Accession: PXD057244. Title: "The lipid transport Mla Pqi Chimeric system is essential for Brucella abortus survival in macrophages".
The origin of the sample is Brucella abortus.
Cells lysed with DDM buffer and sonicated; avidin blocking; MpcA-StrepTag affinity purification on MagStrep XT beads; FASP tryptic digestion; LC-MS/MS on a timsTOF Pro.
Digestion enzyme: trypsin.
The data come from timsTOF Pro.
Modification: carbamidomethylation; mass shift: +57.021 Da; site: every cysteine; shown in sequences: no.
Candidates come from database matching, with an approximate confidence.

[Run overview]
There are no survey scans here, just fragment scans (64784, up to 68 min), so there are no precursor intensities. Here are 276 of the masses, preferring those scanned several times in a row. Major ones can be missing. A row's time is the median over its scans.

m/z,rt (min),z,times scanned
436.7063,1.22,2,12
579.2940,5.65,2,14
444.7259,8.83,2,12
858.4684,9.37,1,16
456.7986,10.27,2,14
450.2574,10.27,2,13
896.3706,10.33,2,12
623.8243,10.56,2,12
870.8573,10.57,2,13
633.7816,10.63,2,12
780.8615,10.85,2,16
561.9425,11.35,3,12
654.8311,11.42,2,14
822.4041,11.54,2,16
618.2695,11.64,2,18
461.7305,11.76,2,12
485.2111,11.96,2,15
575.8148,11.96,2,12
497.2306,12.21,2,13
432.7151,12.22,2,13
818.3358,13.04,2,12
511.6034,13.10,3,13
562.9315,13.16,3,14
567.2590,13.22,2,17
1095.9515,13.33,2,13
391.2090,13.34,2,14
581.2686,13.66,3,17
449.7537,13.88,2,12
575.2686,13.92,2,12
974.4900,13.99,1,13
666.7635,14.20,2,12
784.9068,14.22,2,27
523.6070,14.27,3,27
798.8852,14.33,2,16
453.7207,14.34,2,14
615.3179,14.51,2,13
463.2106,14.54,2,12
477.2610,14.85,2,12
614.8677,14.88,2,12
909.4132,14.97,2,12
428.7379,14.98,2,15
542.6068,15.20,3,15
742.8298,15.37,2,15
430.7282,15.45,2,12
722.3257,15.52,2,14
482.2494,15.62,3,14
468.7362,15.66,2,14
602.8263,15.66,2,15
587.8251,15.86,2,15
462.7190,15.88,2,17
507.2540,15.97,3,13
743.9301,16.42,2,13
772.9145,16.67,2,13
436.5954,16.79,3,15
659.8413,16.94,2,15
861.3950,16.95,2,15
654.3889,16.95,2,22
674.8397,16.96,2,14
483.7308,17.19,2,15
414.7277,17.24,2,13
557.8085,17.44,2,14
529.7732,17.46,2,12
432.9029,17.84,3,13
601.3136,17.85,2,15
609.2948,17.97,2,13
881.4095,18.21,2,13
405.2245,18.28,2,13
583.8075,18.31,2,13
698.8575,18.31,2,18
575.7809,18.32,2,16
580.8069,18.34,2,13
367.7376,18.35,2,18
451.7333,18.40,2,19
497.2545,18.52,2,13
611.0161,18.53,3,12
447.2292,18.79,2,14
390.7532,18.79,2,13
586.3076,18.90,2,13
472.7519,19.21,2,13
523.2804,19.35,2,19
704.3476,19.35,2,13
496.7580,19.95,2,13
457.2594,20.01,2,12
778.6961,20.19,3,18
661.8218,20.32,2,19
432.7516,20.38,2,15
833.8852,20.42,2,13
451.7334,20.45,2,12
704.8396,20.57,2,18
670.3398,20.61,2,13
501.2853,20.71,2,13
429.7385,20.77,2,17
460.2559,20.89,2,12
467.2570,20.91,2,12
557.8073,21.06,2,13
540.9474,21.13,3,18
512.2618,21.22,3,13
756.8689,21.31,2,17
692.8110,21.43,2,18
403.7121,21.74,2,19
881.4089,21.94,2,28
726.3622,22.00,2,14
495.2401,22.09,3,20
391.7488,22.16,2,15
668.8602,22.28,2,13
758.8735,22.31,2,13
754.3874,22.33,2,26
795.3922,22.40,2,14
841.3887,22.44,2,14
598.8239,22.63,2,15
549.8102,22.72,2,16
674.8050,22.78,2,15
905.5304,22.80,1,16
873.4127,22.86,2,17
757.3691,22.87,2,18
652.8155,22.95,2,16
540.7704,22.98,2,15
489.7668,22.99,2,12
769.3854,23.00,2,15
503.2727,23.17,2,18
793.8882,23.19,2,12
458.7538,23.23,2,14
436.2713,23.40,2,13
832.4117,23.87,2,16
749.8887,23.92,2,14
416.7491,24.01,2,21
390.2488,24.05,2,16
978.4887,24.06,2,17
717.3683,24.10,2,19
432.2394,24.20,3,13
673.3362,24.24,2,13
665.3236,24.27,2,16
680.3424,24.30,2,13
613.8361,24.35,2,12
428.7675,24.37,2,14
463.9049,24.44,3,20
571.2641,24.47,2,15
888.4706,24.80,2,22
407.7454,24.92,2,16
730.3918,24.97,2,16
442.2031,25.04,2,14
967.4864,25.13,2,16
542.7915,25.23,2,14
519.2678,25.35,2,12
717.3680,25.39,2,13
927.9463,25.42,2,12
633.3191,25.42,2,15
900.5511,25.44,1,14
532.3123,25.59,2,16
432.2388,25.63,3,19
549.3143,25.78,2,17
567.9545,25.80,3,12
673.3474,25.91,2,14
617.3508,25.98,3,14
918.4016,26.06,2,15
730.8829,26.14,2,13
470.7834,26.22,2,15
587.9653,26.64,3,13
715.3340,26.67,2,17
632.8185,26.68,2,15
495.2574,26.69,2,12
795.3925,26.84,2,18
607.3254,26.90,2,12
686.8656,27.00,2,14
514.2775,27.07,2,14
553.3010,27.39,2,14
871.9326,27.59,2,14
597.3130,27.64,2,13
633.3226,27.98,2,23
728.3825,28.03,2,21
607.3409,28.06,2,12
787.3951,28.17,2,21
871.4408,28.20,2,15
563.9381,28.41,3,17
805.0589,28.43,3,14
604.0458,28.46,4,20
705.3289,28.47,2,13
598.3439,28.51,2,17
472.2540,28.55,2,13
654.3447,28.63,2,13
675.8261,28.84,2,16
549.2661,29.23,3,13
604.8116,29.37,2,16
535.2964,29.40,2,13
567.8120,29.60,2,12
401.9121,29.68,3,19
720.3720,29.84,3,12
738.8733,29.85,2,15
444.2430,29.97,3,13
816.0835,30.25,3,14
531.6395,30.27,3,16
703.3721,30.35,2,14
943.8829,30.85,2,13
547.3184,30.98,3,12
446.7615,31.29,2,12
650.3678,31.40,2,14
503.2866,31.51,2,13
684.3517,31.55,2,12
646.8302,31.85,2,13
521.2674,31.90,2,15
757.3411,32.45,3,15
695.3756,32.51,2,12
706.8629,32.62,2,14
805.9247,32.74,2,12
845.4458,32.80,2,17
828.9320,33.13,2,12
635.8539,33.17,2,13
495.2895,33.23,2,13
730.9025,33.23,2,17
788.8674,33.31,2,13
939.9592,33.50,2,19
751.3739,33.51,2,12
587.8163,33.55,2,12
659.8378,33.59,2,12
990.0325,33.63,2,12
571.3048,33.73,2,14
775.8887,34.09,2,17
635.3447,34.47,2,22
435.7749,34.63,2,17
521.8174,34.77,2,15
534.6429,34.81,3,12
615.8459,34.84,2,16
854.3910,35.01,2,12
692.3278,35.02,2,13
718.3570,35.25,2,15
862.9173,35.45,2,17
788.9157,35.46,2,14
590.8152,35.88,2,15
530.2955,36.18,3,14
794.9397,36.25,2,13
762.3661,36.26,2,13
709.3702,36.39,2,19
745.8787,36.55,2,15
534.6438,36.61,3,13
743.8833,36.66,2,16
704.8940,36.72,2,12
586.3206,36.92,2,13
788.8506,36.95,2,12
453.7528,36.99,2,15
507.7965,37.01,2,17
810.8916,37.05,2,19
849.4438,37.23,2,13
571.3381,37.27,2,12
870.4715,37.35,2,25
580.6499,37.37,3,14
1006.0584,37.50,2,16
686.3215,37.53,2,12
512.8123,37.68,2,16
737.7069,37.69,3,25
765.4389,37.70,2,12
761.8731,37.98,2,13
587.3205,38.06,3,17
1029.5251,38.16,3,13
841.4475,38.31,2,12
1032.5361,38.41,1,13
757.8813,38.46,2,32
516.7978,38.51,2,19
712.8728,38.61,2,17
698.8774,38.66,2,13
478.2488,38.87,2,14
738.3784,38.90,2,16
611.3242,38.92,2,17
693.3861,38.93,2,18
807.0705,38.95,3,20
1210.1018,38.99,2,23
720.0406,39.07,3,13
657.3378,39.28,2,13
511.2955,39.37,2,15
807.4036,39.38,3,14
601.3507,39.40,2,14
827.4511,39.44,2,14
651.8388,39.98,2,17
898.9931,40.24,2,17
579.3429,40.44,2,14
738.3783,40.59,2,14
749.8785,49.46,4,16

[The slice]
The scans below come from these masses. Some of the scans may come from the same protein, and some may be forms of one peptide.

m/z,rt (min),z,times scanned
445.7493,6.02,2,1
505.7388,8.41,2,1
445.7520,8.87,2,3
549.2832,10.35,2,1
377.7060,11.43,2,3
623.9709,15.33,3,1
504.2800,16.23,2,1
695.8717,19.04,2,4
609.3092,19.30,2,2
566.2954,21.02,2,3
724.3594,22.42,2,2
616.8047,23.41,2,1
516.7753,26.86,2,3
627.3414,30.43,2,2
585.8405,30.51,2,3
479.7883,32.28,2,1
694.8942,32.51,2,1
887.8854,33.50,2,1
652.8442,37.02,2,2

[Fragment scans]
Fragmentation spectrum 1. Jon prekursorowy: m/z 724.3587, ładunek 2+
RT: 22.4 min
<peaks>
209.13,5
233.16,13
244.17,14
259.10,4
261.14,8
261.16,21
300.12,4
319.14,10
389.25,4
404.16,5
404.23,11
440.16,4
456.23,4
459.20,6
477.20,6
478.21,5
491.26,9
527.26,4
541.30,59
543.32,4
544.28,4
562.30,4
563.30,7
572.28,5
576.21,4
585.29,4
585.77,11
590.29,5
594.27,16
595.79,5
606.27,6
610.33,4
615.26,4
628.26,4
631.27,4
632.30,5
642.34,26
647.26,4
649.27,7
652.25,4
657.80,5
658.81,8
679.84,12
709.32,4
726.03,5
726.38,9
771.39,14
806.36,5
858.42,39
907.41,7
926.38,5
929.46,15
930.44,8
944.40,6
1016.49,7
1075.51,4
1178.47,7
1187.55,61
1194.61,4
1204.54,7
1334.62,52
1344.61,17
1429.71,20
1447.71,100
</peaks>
Proposed peptide: LFGGGSASETPAEPK
Reliability: very strong
Peak assignments:
* 1447.71 = precursor+
* 1187.55 = y13+
* 541.30 = y5+
* 1334.62 = y14+
* 858.42 = y8+
* 642.34 = y6+
* 261.16 = b2+
* 594.27 = y13++
* 929.46 = y9+
* 244.17 = y2+
* 771.39 = y7+
* 233.16 = a2+
* 585.77 = y13-NH3++
* 319.14 = internal FGGG
* 658.81 = y14-H2O++
* 1016.49 = y10+
* 907.41 = b10+
* 1204.54 = b13+
* 590.29 = b7+
* 806.36 = b9+
* 572.28 = b7-H2O+
* 562.30 = a7+
* 1075.51 = b12+
* 456.23 = y9-H2O++

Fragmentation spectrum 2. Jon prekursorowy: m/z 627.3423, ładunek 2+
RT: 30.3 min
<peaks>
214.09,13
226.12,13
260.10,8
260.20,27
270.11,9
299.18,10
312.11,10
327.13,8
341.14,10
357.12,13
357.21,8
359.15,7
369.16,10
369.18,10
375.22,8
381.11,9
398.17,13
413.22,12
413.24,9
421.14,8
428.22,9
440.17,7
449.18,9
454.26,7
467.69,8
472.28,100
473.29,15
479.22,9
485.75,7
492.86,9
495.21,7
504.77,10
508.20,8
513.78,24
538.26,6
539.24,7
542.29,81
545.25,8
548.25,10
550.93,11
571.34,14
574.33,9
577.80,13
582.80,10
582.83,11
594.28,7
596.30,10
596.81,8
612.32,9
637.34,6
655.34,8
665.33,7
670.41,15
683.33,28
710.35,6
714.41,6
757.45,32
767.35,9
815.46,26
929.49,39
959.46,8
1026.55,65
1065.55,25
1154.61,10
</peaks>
Proposed peptide: VAGPDGSVVPDLK
Reliability: very strong
Peak assignments:
* 472.28 = y4+
* 542.29 = y11++
* 1026.55 = y10+
* 929.49 = y9+
* 757.45 = y7+
* 683.33 = b8+
* 260.20 = y2+
* 1065.55 = y11-H2O+
* 513.78 = y10++
* 670.41 = y6+
* 571.34 = y5+
* 226.12 = internal AGP
* 577.80 = y12++
* 504.77 = y10-H2O++
* 1154.61 = y12+
* 270.11 = internal GPD
* 479.22 = b6-H2O+
* 655.34 = a8+
* 327.13 = internal GPDG
* 357.21 = y3-H2O+
* 375.22 = y3+
* 454.26 = y4-H2O+
* 665.33 = b8-H2O+
* 359.15 = internal DGSV

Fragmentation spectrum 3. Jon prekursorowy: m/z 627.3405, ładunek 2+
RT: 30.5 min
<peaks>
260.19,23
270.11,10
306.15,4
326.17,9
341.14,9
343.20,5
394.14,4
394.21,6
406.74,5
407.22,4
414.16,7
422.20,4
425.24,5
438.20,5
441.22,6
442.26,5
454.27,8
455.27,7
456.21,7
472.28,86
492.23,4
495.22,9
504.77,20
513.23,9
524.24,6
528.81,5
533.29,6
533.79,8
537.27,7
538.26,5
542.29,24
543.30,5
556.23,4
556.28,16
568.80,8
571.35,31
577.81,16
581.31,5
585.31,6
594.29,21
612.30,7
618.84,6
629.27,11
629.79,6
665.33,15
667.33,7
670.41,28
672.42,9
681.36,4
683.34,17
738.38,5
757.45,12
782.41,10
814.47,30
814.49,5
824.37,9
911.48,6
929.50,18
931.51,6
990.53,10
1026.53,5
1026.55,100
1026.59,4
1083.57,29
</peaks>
The same precursor as scan 2 and at about the same time. Recurring here: scan 2's y4+, y5+, y6+, y7+, y9+, y10+, y11++ and y12++.
Proposed peptide: VAGPDGSVVPDLK
Reliability: very strong
Peak assignments:
* 1026.55 = y10+
* 472.28 = y4+
* 571.35 = y5+
* 814.47 = y8+
* 1083.57 = y11+
* 670.41 = y6+
* 542.29 = y11++
* 260.19 = y2+
* 504.77 = y10-H2O++
* 929.50 = y9+
* 683.34 = b8+
* 577.81 = y12++
* 665.33 = b8-H2O+
* 757.45 = y7+
* 782.41 = b9+
* 270.11 = internal GPD
* 326.17 = internal PDL
* 568.80 = y12-H2O++
* 454.27 = y4-H2O+
* 456.21 = internal PDGSV
* 533.29 = y11-H2O++
* 911.48 = y9-H2O+
* 425.24 = internal VPDL
* 343.20 = internal GSVV
* 422.20 = b5-H2O+

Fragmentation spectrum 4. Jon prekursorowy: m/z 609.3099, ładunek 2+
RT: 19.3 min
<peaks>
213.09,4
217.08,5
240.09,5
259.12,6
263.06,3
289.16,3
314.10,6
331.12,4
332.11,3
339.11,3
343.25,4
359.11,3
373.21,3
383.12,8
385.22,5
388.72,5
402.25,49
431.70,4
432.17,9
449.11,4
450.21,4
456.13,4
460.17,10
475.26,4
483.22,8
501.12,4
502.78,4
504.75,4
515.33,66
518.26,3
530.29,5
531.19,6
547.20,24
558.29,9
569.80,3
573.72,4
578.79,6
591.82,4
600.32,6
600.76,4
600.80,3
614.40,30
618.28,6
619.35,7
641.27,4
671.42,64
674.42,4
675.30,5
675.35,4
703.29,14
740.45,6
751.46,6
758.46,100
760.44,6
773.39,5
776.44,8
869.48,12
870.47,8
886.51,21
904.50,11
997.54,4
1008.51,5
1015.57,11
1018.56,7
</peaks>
Proposed peptide: SDEQSGVILNR
Reliability: very strong
Peak assignments:
* 758.46 = y7+
* 515.33 = y4+
* 671.42 = y6+
* 402.25 = y3+
* 614.40 = y5+
* 547.20 = b5+
* 886.51 = y8+
* 703.29 = b7+
* 869.48 = y8-NH3+
* 1015.57 = y9+
* 460.17 = b4+
* 432.17 = a4+
* 314.10 = b3-H2O+
* 740.45 = y7-H2O+
* 385.22 = y3-NH3+
* 675.30 = a7+
* 997.54 = y9-H2O+
* 289.16 = y2+
* 332.11 = b3+
* 600.80 = precursor-NH3++

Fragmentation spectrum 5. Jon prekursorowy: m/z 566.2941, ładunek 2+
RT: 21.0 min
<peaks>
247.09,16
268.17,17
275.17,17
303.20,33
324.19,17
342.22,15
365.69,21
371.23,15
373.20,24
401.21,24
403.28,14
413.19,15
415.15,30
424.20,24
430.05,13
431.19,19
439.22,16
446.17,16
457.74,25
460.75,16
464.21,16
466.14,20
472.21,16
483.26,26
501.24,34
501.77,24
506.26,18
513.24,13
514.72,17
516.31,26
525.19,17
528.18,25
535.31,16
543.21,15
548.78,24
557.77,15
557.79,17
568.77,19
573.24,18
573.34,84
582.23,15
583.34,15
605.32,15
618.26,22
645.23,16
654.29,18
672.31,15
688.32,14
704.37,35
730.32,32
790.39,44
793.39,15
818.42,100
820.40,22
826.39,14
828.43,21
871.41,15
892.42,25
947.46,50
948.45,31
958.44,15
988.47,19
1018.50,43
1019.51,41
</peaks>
Proposed peptide: IAENMGNVVGK
Reliability: very strong
Peak assignments:
* 818.42 = y8+
* 573.34 = y6+
* 947.46 = y9+
* 1018.50 = y10+
* 704.37 = y7+
* 303.20 = y3+
* 730.32 = b7+
* 516.31 = y5+
* 446.17 = internal AENM

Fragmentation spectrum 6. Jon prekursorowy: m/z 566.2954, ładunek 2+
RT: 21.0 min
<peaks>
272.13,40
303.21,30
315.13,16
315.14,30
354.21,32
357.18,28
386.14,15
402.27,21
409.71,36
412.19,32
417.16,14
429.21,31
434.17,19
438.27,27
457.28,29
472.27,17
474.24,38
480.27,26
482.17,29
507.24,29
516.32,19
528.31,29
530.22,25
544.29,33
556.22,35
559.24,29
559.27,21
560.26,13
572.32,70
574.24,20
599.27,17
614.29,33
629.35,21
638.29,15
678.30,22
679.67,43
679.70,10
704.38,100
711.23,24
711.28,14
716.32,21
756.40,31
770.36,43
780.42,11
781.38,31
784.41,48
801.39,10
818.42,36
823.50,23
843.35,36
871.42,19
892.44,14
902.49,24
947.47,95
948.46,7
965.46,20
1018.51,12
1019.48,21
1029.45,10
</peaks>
The same precursor as scan 5 and at about the same time. Shared peaks include scan 5's y3+, y5+, y7+, y8+, y9+ and y10+.
Proposed peptide: IAENMGNVVGK
Reliability: very strong
Peak assignments:
* 704.38 = y7+
* 947.47 = y9+
* 474.24 = y9++
* 818.42 = y8+
* 409.71 = y8++
* 303.21 = y3+
* 559.27 = b5+
* 402.27 = y4+
* 516.32 = y5+
* 315.13 = internal AEN
* 417.16 = internal NMGN
* 1018.51 = y10+
* 801.39 = y8-NH3+

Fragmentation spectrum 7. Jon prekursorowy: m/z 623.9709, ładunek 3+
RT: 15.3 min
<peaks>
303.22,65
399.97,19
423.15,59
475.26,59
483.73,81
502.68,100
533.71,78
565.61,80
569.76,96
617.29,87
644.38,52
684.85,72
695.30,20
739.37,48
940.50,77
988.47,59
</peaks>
Proposed peptide: ASVEDDRASSLTYGDKR
Reliability: strong
Peak assignments:
* 684.85 = y12++
* 303.22 = y2+
* 475.26 = y4+
* 739.37 = y6+

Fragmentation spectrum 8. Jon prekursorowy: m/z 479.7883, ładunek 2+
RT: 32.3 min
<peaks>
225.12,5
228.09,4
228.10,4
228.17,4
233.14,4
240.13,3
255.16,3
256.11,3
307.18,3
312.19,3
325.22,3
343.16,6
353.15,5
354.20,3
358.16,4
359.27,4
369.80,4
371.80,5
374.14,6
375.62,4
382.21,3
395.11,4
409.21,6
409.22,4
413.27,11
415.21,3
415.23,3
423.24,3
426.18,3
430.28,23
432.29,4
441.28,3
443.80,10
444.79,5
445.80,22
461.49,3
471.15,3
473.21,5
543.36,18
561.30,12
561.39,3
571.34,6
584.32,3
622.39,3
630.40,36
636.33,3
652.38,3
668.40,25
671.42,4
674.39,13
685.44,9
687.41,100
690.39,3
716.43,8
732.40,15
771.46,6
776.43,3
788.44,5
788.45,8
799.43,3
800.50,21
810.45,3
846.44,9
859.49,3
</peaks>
Proposed peptide: SALGSLALAR
Reliability: very strong
Peak assignments:
* 687.41 = y7+
* 630.40 = y6+
* 430.28 = y4+
* 800.50 = y8+
* 543.36 = y5+

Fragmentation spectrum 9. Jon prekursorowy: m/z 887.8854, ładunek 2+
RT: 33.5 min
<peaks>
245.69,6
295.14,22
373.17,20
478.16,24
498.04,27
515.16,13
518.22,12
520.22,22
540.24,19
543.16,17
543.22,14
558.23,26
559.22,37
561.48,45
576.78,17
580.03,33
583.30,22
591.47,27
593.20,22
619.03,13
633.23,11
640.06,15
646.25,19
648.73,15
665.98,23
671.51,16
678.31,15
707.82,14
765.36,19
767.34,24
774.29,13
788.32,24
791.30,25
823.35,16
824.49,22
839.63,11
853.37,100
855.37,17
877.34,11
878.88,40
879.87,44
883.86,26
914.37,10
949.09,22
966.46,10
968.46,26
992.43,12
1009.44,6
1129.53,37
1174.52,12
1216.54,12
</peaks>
Proposed peptide: MDNPTSYISPESYDR
Reliability: very strong
Peak assignments:
* 853.37 = y7+
* 878.88 = precursor-H2O++
* 559.22 = b5+
* 1129.53 = y9+
* 791.30 = b7-H2O+
* 540.24 = y4+
* 646.25 = b6+
* 707.82 = y12++
* 1216.54 = y10+
* 966.46 = y8+
* 1009.44 = b9+

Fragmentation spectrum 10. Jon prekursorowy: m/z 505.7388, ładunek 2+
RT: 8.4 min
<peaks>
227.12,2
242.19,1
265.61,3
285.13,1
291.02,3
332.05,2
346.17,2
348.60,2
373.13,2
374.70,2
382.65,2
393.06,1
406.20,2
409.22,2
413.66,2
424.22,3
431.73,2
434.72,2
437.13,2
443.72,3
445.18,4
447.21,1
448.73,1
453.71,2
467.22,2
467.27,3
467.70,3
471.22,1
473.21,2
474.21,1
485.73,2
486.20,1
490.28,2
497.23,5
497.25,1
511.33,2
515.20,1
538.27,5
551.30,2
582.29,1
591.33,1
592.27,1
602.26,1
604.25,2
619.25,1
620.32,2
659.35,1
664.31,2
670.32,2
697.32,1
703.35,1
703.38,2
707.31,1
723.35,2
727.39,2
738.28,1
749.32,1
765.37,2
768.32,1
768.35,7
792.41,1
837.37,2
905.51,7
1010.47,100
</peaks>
Proposed peptide: SRNDEFSR
Reliability: strong
Peak assignments:
* 1010.47 = precursor+
* 497.23 = precursor-NH3++
* 538.27 = y4+
* 473.21 = b4+
* 227.12 = b2-NH3+
* 409.22 = y3+
* 453.71 = y7-NH3++
* 602.26 = b5+
* 749.32 = b6+

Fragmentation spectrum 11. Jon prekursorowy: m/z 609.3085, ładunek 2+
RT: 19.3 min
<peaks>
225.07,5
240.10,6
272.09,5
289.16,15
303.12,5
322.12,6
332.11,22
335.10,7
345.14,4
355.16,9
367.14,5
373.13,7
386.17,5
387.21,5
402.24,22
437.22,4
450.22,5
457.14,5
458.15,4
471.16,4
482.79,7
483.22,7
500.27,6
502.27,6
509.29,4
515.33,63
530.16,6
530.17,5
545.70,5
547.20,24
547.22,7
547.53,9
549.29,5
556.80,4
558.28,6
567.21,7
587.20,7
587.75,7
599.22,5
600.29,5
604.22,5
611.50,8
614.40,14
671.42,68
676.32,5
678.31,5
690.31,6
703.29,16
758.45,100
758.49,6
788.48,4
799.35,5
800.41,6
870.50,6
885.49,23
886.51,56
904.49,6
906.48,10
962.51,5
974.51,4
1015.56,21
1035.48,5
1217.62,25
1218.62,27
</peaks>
The same precursor as scan 4 and at about the same time. The peaks in common include that scan's y2+, y3+, y4+, y5+, y6+, y7+, y8+ and y9+.
Proposed peptide: SDEQSGVILNR
Reliability: very strong
Peak assignments:
* 758.45 = y7+
* 671.42 = y6+
* 515.33 = y4+
* 886.51 = y8+
* 1218.62 = precursor+ iso1
* 1217.62 = precursor+
* 547.20 = b5+
* 402.24 = y3+
* 332.11 = b3+
* 1015.56 = y9+
* 703.29 = b7+
* 289.16 = y2+
* 614.40 = y5+
* 587.20 = b6-NH3+
* 799.35 = b8-NH3+
* 604.22 = b6+
* 530.17 = b5-NH3+
* 345.14 = internal EQS

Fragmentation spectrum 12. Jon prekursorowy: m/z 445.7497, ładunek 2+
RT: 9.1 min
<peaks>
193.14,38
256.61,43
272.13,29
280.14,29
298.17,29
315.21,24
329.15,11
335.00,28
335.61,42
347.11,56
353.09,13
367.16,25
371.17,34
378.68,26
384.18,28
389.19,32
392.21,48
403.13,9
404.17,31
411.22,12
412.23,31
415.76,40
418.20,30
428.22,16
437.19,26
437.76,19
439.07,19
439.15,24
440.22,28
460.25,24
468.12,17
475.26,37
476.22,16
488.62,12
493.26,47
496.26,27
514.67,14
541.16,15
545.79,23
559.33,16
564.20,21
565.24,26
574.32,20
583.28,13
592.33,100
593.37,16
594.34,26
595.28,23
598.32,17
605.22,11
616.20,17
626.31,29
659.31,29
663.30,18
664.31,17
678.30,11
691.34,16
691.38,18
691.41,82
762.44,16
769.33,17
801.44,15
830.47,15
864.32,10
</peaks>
Proposed peptide: AGAVVTGSTK
Reliability: very strong
Peak assignments:
* 592.33 = y6+
* 691.41 = y7+
* 392.21 = y4+
* 493.26 = y5+
* 574.32 = y6-H2O+
* 762.44 = y8+
* 801.44 = y9-H2O+

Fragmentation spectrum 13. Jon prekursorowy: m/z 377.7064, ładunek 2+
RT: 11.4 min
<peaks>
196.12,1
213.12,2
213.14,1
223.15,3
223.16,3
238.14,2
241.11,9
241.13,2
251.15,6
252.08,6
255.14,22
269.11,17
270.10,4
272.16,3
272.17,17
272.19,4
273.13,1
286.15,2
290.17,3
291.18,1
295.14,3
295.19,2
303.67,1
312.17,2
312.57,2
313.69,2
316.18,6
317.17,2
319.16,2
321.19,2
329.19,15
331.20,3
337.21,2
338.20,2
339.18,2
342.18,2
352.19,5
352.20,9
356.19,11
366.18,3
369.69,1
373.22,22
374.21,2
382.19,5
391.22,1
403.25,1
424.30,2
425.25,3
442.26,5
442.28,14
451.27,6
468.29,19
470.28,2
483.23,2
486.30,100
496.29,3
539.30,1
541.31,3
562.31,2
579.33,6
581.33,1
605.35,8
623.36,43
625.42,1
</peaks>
Proposed peptide: no confident match

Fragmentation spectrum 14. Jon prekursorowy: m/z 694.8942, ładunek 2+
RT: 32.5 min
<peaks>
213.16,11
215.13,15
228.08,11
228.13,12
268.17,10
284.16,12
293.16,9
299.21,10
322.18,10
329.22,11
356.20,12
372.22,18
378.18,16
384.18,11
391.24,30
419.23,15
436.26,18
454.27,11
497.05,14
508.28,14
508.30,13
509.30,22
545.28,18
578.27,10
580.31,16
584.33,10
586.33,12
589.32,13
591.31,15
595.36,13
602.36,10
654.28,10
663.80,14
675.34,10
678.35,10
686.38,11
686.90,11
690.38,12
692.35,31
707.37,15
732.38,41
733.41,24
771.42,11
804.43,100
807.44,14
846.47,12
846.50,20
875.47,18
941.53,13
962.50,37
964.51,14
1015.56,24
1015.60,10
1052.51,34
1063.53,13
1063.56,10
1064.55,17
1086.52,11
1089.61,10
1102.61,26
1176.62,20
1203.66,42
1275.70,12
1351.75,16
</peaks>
Proposed peptide: IVITSAPQSTPFK
Reliability: very strong
Peak assignments:
* 804.43 = y7+
* 962.50 = y9+
* 391.24 = y3+
* 1176.62 = y11+
* 875.47 = y8+
* 580.31 = y11-NH3++
* 707.37 = y6+
* 1063.53 = y10+
* 1275.70 = y12+
* 686.38 = precursor-NH3++
* 213.16 = b2+

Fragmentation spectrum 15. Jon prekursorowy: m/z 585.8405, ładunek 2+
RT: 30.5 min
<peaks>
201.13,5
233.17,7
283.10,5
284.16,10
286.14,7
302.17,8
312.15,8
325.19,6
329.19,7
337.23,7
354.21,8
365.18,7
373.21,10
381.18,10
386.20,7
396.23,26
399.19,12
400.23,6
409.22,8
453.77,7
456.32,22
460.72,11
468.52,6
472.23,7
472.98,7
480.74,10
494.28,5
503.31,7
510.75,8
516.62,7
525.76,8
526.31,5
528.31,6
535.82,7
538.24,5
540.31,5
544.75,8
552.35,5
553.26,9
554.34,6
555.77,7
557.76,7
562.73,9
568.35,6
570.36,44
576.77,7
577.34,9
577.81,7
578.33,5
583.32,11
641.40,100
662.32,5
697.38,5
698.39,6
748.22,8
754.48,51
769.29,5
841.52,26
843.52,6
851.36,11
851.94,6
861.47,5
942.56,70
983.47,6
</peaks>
Proposed peptide: EVTSLANPIVK
Reliability: very strong
Peak assignments:
* 641.40 = y6+
* 942.56 = y9+
* 754.48 = y7+
* 570.36 = y5+
* 841.52 = y8+
* 396.23 = internal LANP
* 456.32 = y4+
* 399.19 = b4-H2O+
* 583.32 = b6-H2O+
* 373.21 = internal TSLA
* 577.34 = precursor-NH3++
* 302.17 = a3+
* 312.15 = b3-H2O+
* 386.20 = internal SLAN
* 201.13 = a2+

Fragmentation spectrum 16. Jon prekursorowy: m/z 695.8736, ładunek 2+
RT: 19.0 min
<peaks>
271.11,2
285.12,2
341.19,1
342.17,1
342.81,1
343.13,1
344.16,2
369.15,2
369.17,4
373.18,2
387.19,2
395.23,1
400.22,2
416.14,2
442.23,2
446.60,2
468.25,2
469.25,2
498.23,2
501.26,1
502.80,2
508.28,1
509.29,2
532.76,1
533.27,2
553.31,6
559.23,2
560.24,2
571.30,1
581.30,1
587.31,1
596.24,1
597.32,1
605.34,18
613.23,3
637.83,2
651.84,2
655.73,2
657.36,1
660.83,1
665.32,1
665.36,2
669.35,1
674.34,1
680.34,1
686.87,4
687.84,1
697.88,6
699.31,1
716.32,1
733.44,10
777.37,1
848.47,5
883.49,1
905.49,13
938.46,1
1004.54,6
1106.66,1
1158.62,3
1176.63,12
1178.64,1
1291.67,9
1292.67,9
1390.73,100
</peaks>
Proposed peptide: VDATVGDKPGYIR
Reliability: very strong
Peak assignments:
* 1390.73 = precursor+
* 605.34 = y5+
* 905.49 = y8+
* 1176.63 = y11+
* 733.44 = y6+
* 1292.67 = y12+ iso1
* 1291.67 = y12+
* 553.31 = y10++
* 1004.54 = y9+
* 848.47 = y7+
* 369.17 = b4-H2O+
* 686.87 = precursor-H2O++
* 1158.62 = y11-H2O+
* 387.19 = b4+
* 637.83 = y12-NH3++
* 442.23 = b9++
* 468.25 = b5-H2O+

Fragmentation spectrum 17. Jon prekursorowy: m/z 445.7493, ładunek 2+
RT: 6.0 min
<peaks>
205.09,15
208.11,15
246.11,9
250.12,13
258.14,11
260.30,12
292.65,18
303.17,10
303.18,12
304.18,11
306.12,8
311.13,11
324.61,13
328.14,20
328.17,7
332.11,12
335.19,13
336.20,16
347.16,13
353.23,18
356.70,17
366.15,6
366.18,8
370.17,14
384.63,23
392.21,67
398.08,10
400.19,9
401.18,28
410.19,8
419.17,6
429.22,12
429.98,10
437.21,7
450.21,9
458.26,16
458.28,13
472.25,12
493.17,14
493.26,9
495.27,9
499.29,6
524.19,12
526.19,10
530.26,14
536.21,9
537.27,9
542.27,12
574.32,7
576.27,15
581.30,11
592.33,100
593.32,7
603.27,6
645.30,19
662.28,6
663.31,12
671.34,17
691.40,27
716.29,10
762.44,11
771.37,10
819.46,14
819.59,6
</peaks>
Same precursor as scan 12, but 3 min earlier. Recurring here: that scan's y4+, y5+, y6+, y7+ and y8+.
Proposed peptide: AGAVVTGSTK
Reliability: very strong
Peak assignments:
* 592.33 = y6+
* 392.21 = y4+
* 691.40 = y7+
* 819.46 = y9+
* 347.16 = internal TGST
* 335.19 = y3+
* 762.44 = y8+
* 493.26 = y5+
* 246.11 = internal TGS
* 574.32 = y6-H2O+
* 499.29 = b6+

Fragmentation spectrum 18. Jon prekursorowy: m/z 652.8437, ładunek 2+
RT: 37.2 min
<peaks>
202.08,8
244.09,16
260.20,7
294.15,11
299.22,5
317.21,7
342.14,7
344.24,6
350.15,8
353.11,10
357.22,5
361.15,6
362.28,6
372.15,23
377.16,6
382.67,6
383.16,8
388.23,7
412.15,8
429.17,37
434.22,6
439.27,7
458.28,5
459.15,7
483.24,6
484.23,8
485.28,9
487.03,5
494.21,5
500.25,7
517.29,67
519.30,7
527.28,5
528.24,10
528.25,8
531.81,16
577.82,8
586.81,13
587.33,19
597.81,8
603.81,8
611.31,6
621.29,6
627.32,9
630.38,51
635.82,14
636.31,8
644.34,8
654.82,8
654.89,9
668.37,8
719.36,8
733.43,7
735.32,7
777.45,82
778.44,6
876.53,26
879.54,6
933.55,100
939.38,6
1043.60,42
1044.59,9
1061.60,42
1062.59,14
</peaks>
Proposed peptide: DQQGVFLAEGLK
Reliability: very strong
Peak assignments:
* 933.55 = y9+
* 777.45 = y7+
* 517.29 = y5+
* 630.38 = y6+
* 1043.60 = y10-H2O+
* 1061.60 = y10+
* 429.17 = b4+
* 876.53 = y8+
* 372.15 = b3+
* 244.09 = b2+
* 586.81 = y11-NH3++
* 528.24 = b5+
* 1044.59 = y10-NH3+
* 644.34 = precursor-NH3++
* 412.15 = b4-NH3+
* 317.21 = y3+
* 500.25 = a5+
* 260.20 = y2+
* 458.28 = y9-H2O++

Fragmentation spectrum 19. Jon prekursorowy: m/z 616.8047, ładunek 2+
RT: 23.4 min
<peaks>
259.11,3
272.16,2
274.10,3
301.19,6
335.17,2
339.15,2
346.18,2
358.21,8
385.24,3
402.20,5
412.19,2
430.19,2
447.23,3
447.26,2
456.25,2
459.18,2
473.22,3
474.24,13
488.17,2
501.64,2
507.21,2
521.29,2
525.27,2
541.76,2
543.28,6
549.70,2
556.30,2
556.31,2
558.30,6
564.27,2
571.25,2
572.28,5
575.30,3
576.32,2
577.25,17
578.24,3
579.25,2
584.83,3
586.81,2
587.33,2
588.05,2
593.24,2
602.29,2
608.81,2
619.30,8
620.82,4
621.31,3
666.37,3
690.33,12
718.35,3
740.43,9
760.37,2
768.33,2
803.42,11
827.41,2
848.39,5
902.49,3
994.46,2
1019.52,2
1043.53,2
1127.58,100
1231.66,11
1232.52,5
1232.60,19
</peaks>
Proposed peptide: TDGGVILGACGGR
Reliability: strong
Peak assignments:
* 1232.60 = precursor+
* 577.25 = y6+
* 690.33 = y7+
* 803.42 = y8+
* 543.28 = b6+
* 902.49 = y9+
* 274.10 = b3+
* 412.19 = b5-H2O+
* 430.19 = b5+
* 525.27 = b6-H2O+

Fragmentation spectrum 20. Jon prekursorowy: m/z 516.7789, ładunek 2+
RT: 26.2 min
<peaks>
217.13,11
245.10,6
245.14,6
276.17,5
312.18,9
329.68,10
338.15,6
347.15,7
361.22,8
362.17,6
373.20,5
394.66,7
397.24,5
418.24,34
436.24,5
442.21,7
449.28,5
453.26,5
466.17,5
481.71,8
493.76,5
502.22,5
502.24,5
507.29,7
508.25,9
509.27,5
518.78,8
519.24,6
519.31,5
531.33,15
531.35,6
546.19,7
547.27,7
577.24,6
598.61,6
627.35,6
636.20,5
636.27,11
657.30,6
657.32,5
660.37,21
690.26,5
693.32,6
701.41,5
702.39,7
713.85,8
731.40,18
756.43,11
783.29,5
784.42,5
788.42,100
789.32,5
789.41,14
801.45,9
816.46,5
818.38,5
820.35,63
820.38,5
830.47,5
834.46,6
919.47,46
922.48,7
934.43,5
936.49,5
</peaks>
Proposed peptide: IMGAELGVSR
Reliability: very strong
Peak assignments:
* 788.42 = y8+
* 919.47 = y9+
* 418.24 = y4+
* 660.37 = y6+
* 731.40 = y7+
* 531.33 = y5+
* 217.13 = a2+
* 361.22 = y3+
* 502.24 = b5+
* 373.20 = b4+

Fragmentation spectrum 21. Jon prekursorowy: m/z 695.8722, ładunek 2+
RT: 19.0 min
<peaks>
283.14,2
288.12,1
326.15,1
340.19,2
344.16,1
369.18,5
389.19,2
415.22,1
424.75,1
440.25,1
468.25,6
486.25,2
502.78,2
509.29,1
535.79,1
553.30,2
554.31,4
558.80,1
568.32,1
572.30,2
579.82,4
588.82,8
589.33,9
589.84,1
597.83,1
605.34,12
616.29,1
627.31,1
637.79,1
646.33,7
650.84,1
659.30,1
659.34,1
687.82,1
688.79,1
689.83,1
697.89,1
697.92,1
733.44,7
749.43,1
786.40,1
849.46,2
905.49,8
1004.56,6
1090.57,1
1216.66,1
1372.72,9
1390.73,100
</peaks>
The same precursor as scan 16 and at about the same time. The peaks in common include scan 16's y5+, y6+, y8+, y9+ and y10++.
Proposed peptide: VDATVGDKPGYIR
Reliability: very strong
Peak assignments:
* 1390.73 = precursor+
* 605.34 = y5+
* 905.49 = y8+
* 588.82 = y11++
* 733.44 = y6+
* 646.33 = y12++
* 468.25 = b5-H2O+
* 1004.56 = y9+
* 369.18 = b4-H2O+
* 579.82 = y11-H2O++
* 486.25 = b5+
* 502.78 = y9++
* 553.30 = y10++
* 786.40 = b8+
* 288.12 = internal DAT

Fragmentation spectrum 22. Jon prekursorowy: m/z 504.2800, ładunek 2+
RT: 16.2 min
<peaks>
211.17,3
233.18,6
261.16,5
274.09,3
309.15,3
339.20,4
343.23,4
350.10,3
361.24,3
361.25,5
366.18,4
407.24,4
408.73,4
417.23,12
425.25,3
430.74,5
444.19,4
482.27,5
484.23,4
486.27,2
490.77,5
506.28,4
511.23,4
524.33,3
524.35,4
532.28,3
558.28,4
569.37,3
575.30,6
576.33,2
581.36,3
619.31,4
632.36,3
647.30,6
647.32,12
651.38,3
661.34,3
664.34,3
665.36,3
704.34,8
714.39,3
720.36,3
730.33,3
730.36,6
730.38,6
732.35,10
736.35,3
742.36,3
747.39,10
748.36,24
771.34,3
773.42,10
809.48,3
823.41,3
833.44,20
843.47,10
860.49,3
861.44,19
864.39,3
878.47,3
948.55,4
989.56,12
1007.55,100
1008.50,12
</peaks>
Proposed peptide: FIDRDTIK
Reliability: very strong
Peak assignments:
* 748.36 = b6+
* 833.44 = a7+
* 861.44 = b7+
* 647.32 = b5+
* 747.39 = y6+
* 730.38 = y6-NH3+
* 730.36 = b6-H2O+
* 261.16 = b2+
* 430.74 = y7++
* 343.23 = y3-H2O+
* 860.49 = y7+
* 532.28 = b4+
* 361.24 = y3+
* 632.36 = y5+

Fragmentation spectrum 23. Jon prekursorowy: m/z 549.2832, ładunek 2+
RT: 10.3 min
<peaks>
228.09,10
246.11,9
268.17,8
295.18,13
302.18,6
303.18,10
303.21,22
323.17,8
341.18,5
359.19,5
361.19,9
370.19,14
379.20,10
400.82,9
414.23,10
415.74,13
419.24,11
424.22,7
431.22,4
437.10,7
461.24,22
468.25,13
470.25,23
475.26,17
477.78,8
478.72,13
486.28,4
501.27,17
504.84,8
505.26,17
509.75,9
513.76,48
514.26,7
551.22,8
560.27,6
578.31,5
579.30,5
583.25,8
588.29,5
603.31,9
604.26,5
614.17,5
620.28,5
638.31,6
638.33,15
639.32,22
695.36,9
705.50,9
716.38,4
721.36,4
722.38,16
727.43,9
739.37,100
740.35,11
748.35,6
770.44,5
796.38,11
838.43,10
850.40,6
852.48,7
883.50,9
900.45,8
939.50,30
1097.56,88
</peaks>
Compared with scan 7, this peptide measures about 772.34 Da lighter. Shared peaks include scan 7's y2+, y4+ and y6+.
Proposed peptide: ASSLTYGDKR
Reliability: very strong
Peak assignments:
* 739.37 = y6+
* 1097.56 = precursor+
* 513.76 = y9++
* 939.50 = y8+
* 470.25 = y8++
* 461.24 = y8-H2O++
* 303.21 = y2+
* 505.26 = y9-NH3++
* 475.26 = y4+
* 638.33 = y5+
* 370.19 = y6++
* 228.09 = b3-H2O+
* 361.19 = y6-H2O++
* 341.18 = b4-H2O+
* 359.19 = b4+
* 721.36 = y6-H2O+

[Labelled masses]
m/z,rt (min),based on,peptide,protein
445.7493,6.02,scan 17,AGAVVTGSTK,YlxR domain-containing protein (Q57AA1)
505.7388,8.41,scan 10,SRNDEFSR,"RNA methyltransferase, TrmH family (Q57FM6)"
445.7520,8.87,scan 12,AGAVVTGSTK,YlxR domain-containing protein (Q57AA1)
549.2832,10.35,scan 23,ASSLTYGDKR,Heme transporter BhuA (Q579L1)
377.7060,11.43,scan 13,unassigned,-
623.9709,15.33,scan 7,ASVEDDRASSLTYGDKR,Heme transporter BhuA (Q579L1)
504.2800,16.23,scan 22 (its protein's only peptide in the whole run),FIDRDTIK,HTH cro/C1-type domain-containing protein (Q57AI1) (rests on one peptide)
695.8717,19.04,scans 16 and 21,VDATVGDKPGYIR,Heme transporter BhuA (Q579L1)
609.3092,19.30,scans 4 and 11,SDEQSGVILNR,Heme transporter BhuA (Q579L1)
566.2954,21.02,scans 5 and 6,IAENMGNVVGK,Heme transporter BhuA (Q579L1)
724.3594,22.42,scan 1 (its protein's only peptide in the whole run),LFGGGSASETPAEPK,Transcriptional activator HlyU (Q57C33) (rests on one peptide)
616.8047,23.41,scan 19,TDGGVILGACGGR,Heme transporter BhuA (Q579L1)
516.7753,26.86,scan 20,IMGAELGVSR,Heme transporter BhuA (Q579L1)
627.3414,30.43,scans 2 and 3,VAGPDGSVVPDLK,YlxR domain-containing protein (Q57AA1)
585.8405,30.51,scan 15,EVTSLANPIVK,"RNA methyltransferase, TrmH family (Q57FM6)"
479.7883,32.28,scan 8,SALGSLALAR,YlxR domain-containing protein (Q57AA1)
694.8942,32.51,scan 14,IVITSAPQSTPFK,Heme transporter BhuA (Q579L1)
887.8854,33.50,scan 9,MDNPTSYISPESYDR,Heme transporter BhuA (Q579L1)
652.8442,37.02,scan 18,DQQGVFLAEGLK,"RNA methyltransferase, TrmH family (Q57FM6)"

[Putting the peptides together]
- Scans 2, 3, 8, 12 and 17: 3 peptides of YlxR domain-containing protein (BruAb1_2137, Q57AA1). These scans cover residues 22-34, 85-94 and 96-105 of its 200 residues.
- Scans 4, 5, 6, 7, 9, 11, 14, 16, 19, 20, 21 and 23: 9 peptides of Heme transporter BhuA (BruAb2_0235, Q579L1). These scans cover residues 38-61, 114-141, 194-206, 401-417, 525-534 and 594-604 of its 676 residues.
- Scans 10, 15 and 18: 3 peptides of RNA methyltransferase, TrmH family (BruAb1_0146, Q57FM6). These scans cover residues 2-9, 29-39 and 51-62 of its 297 residues.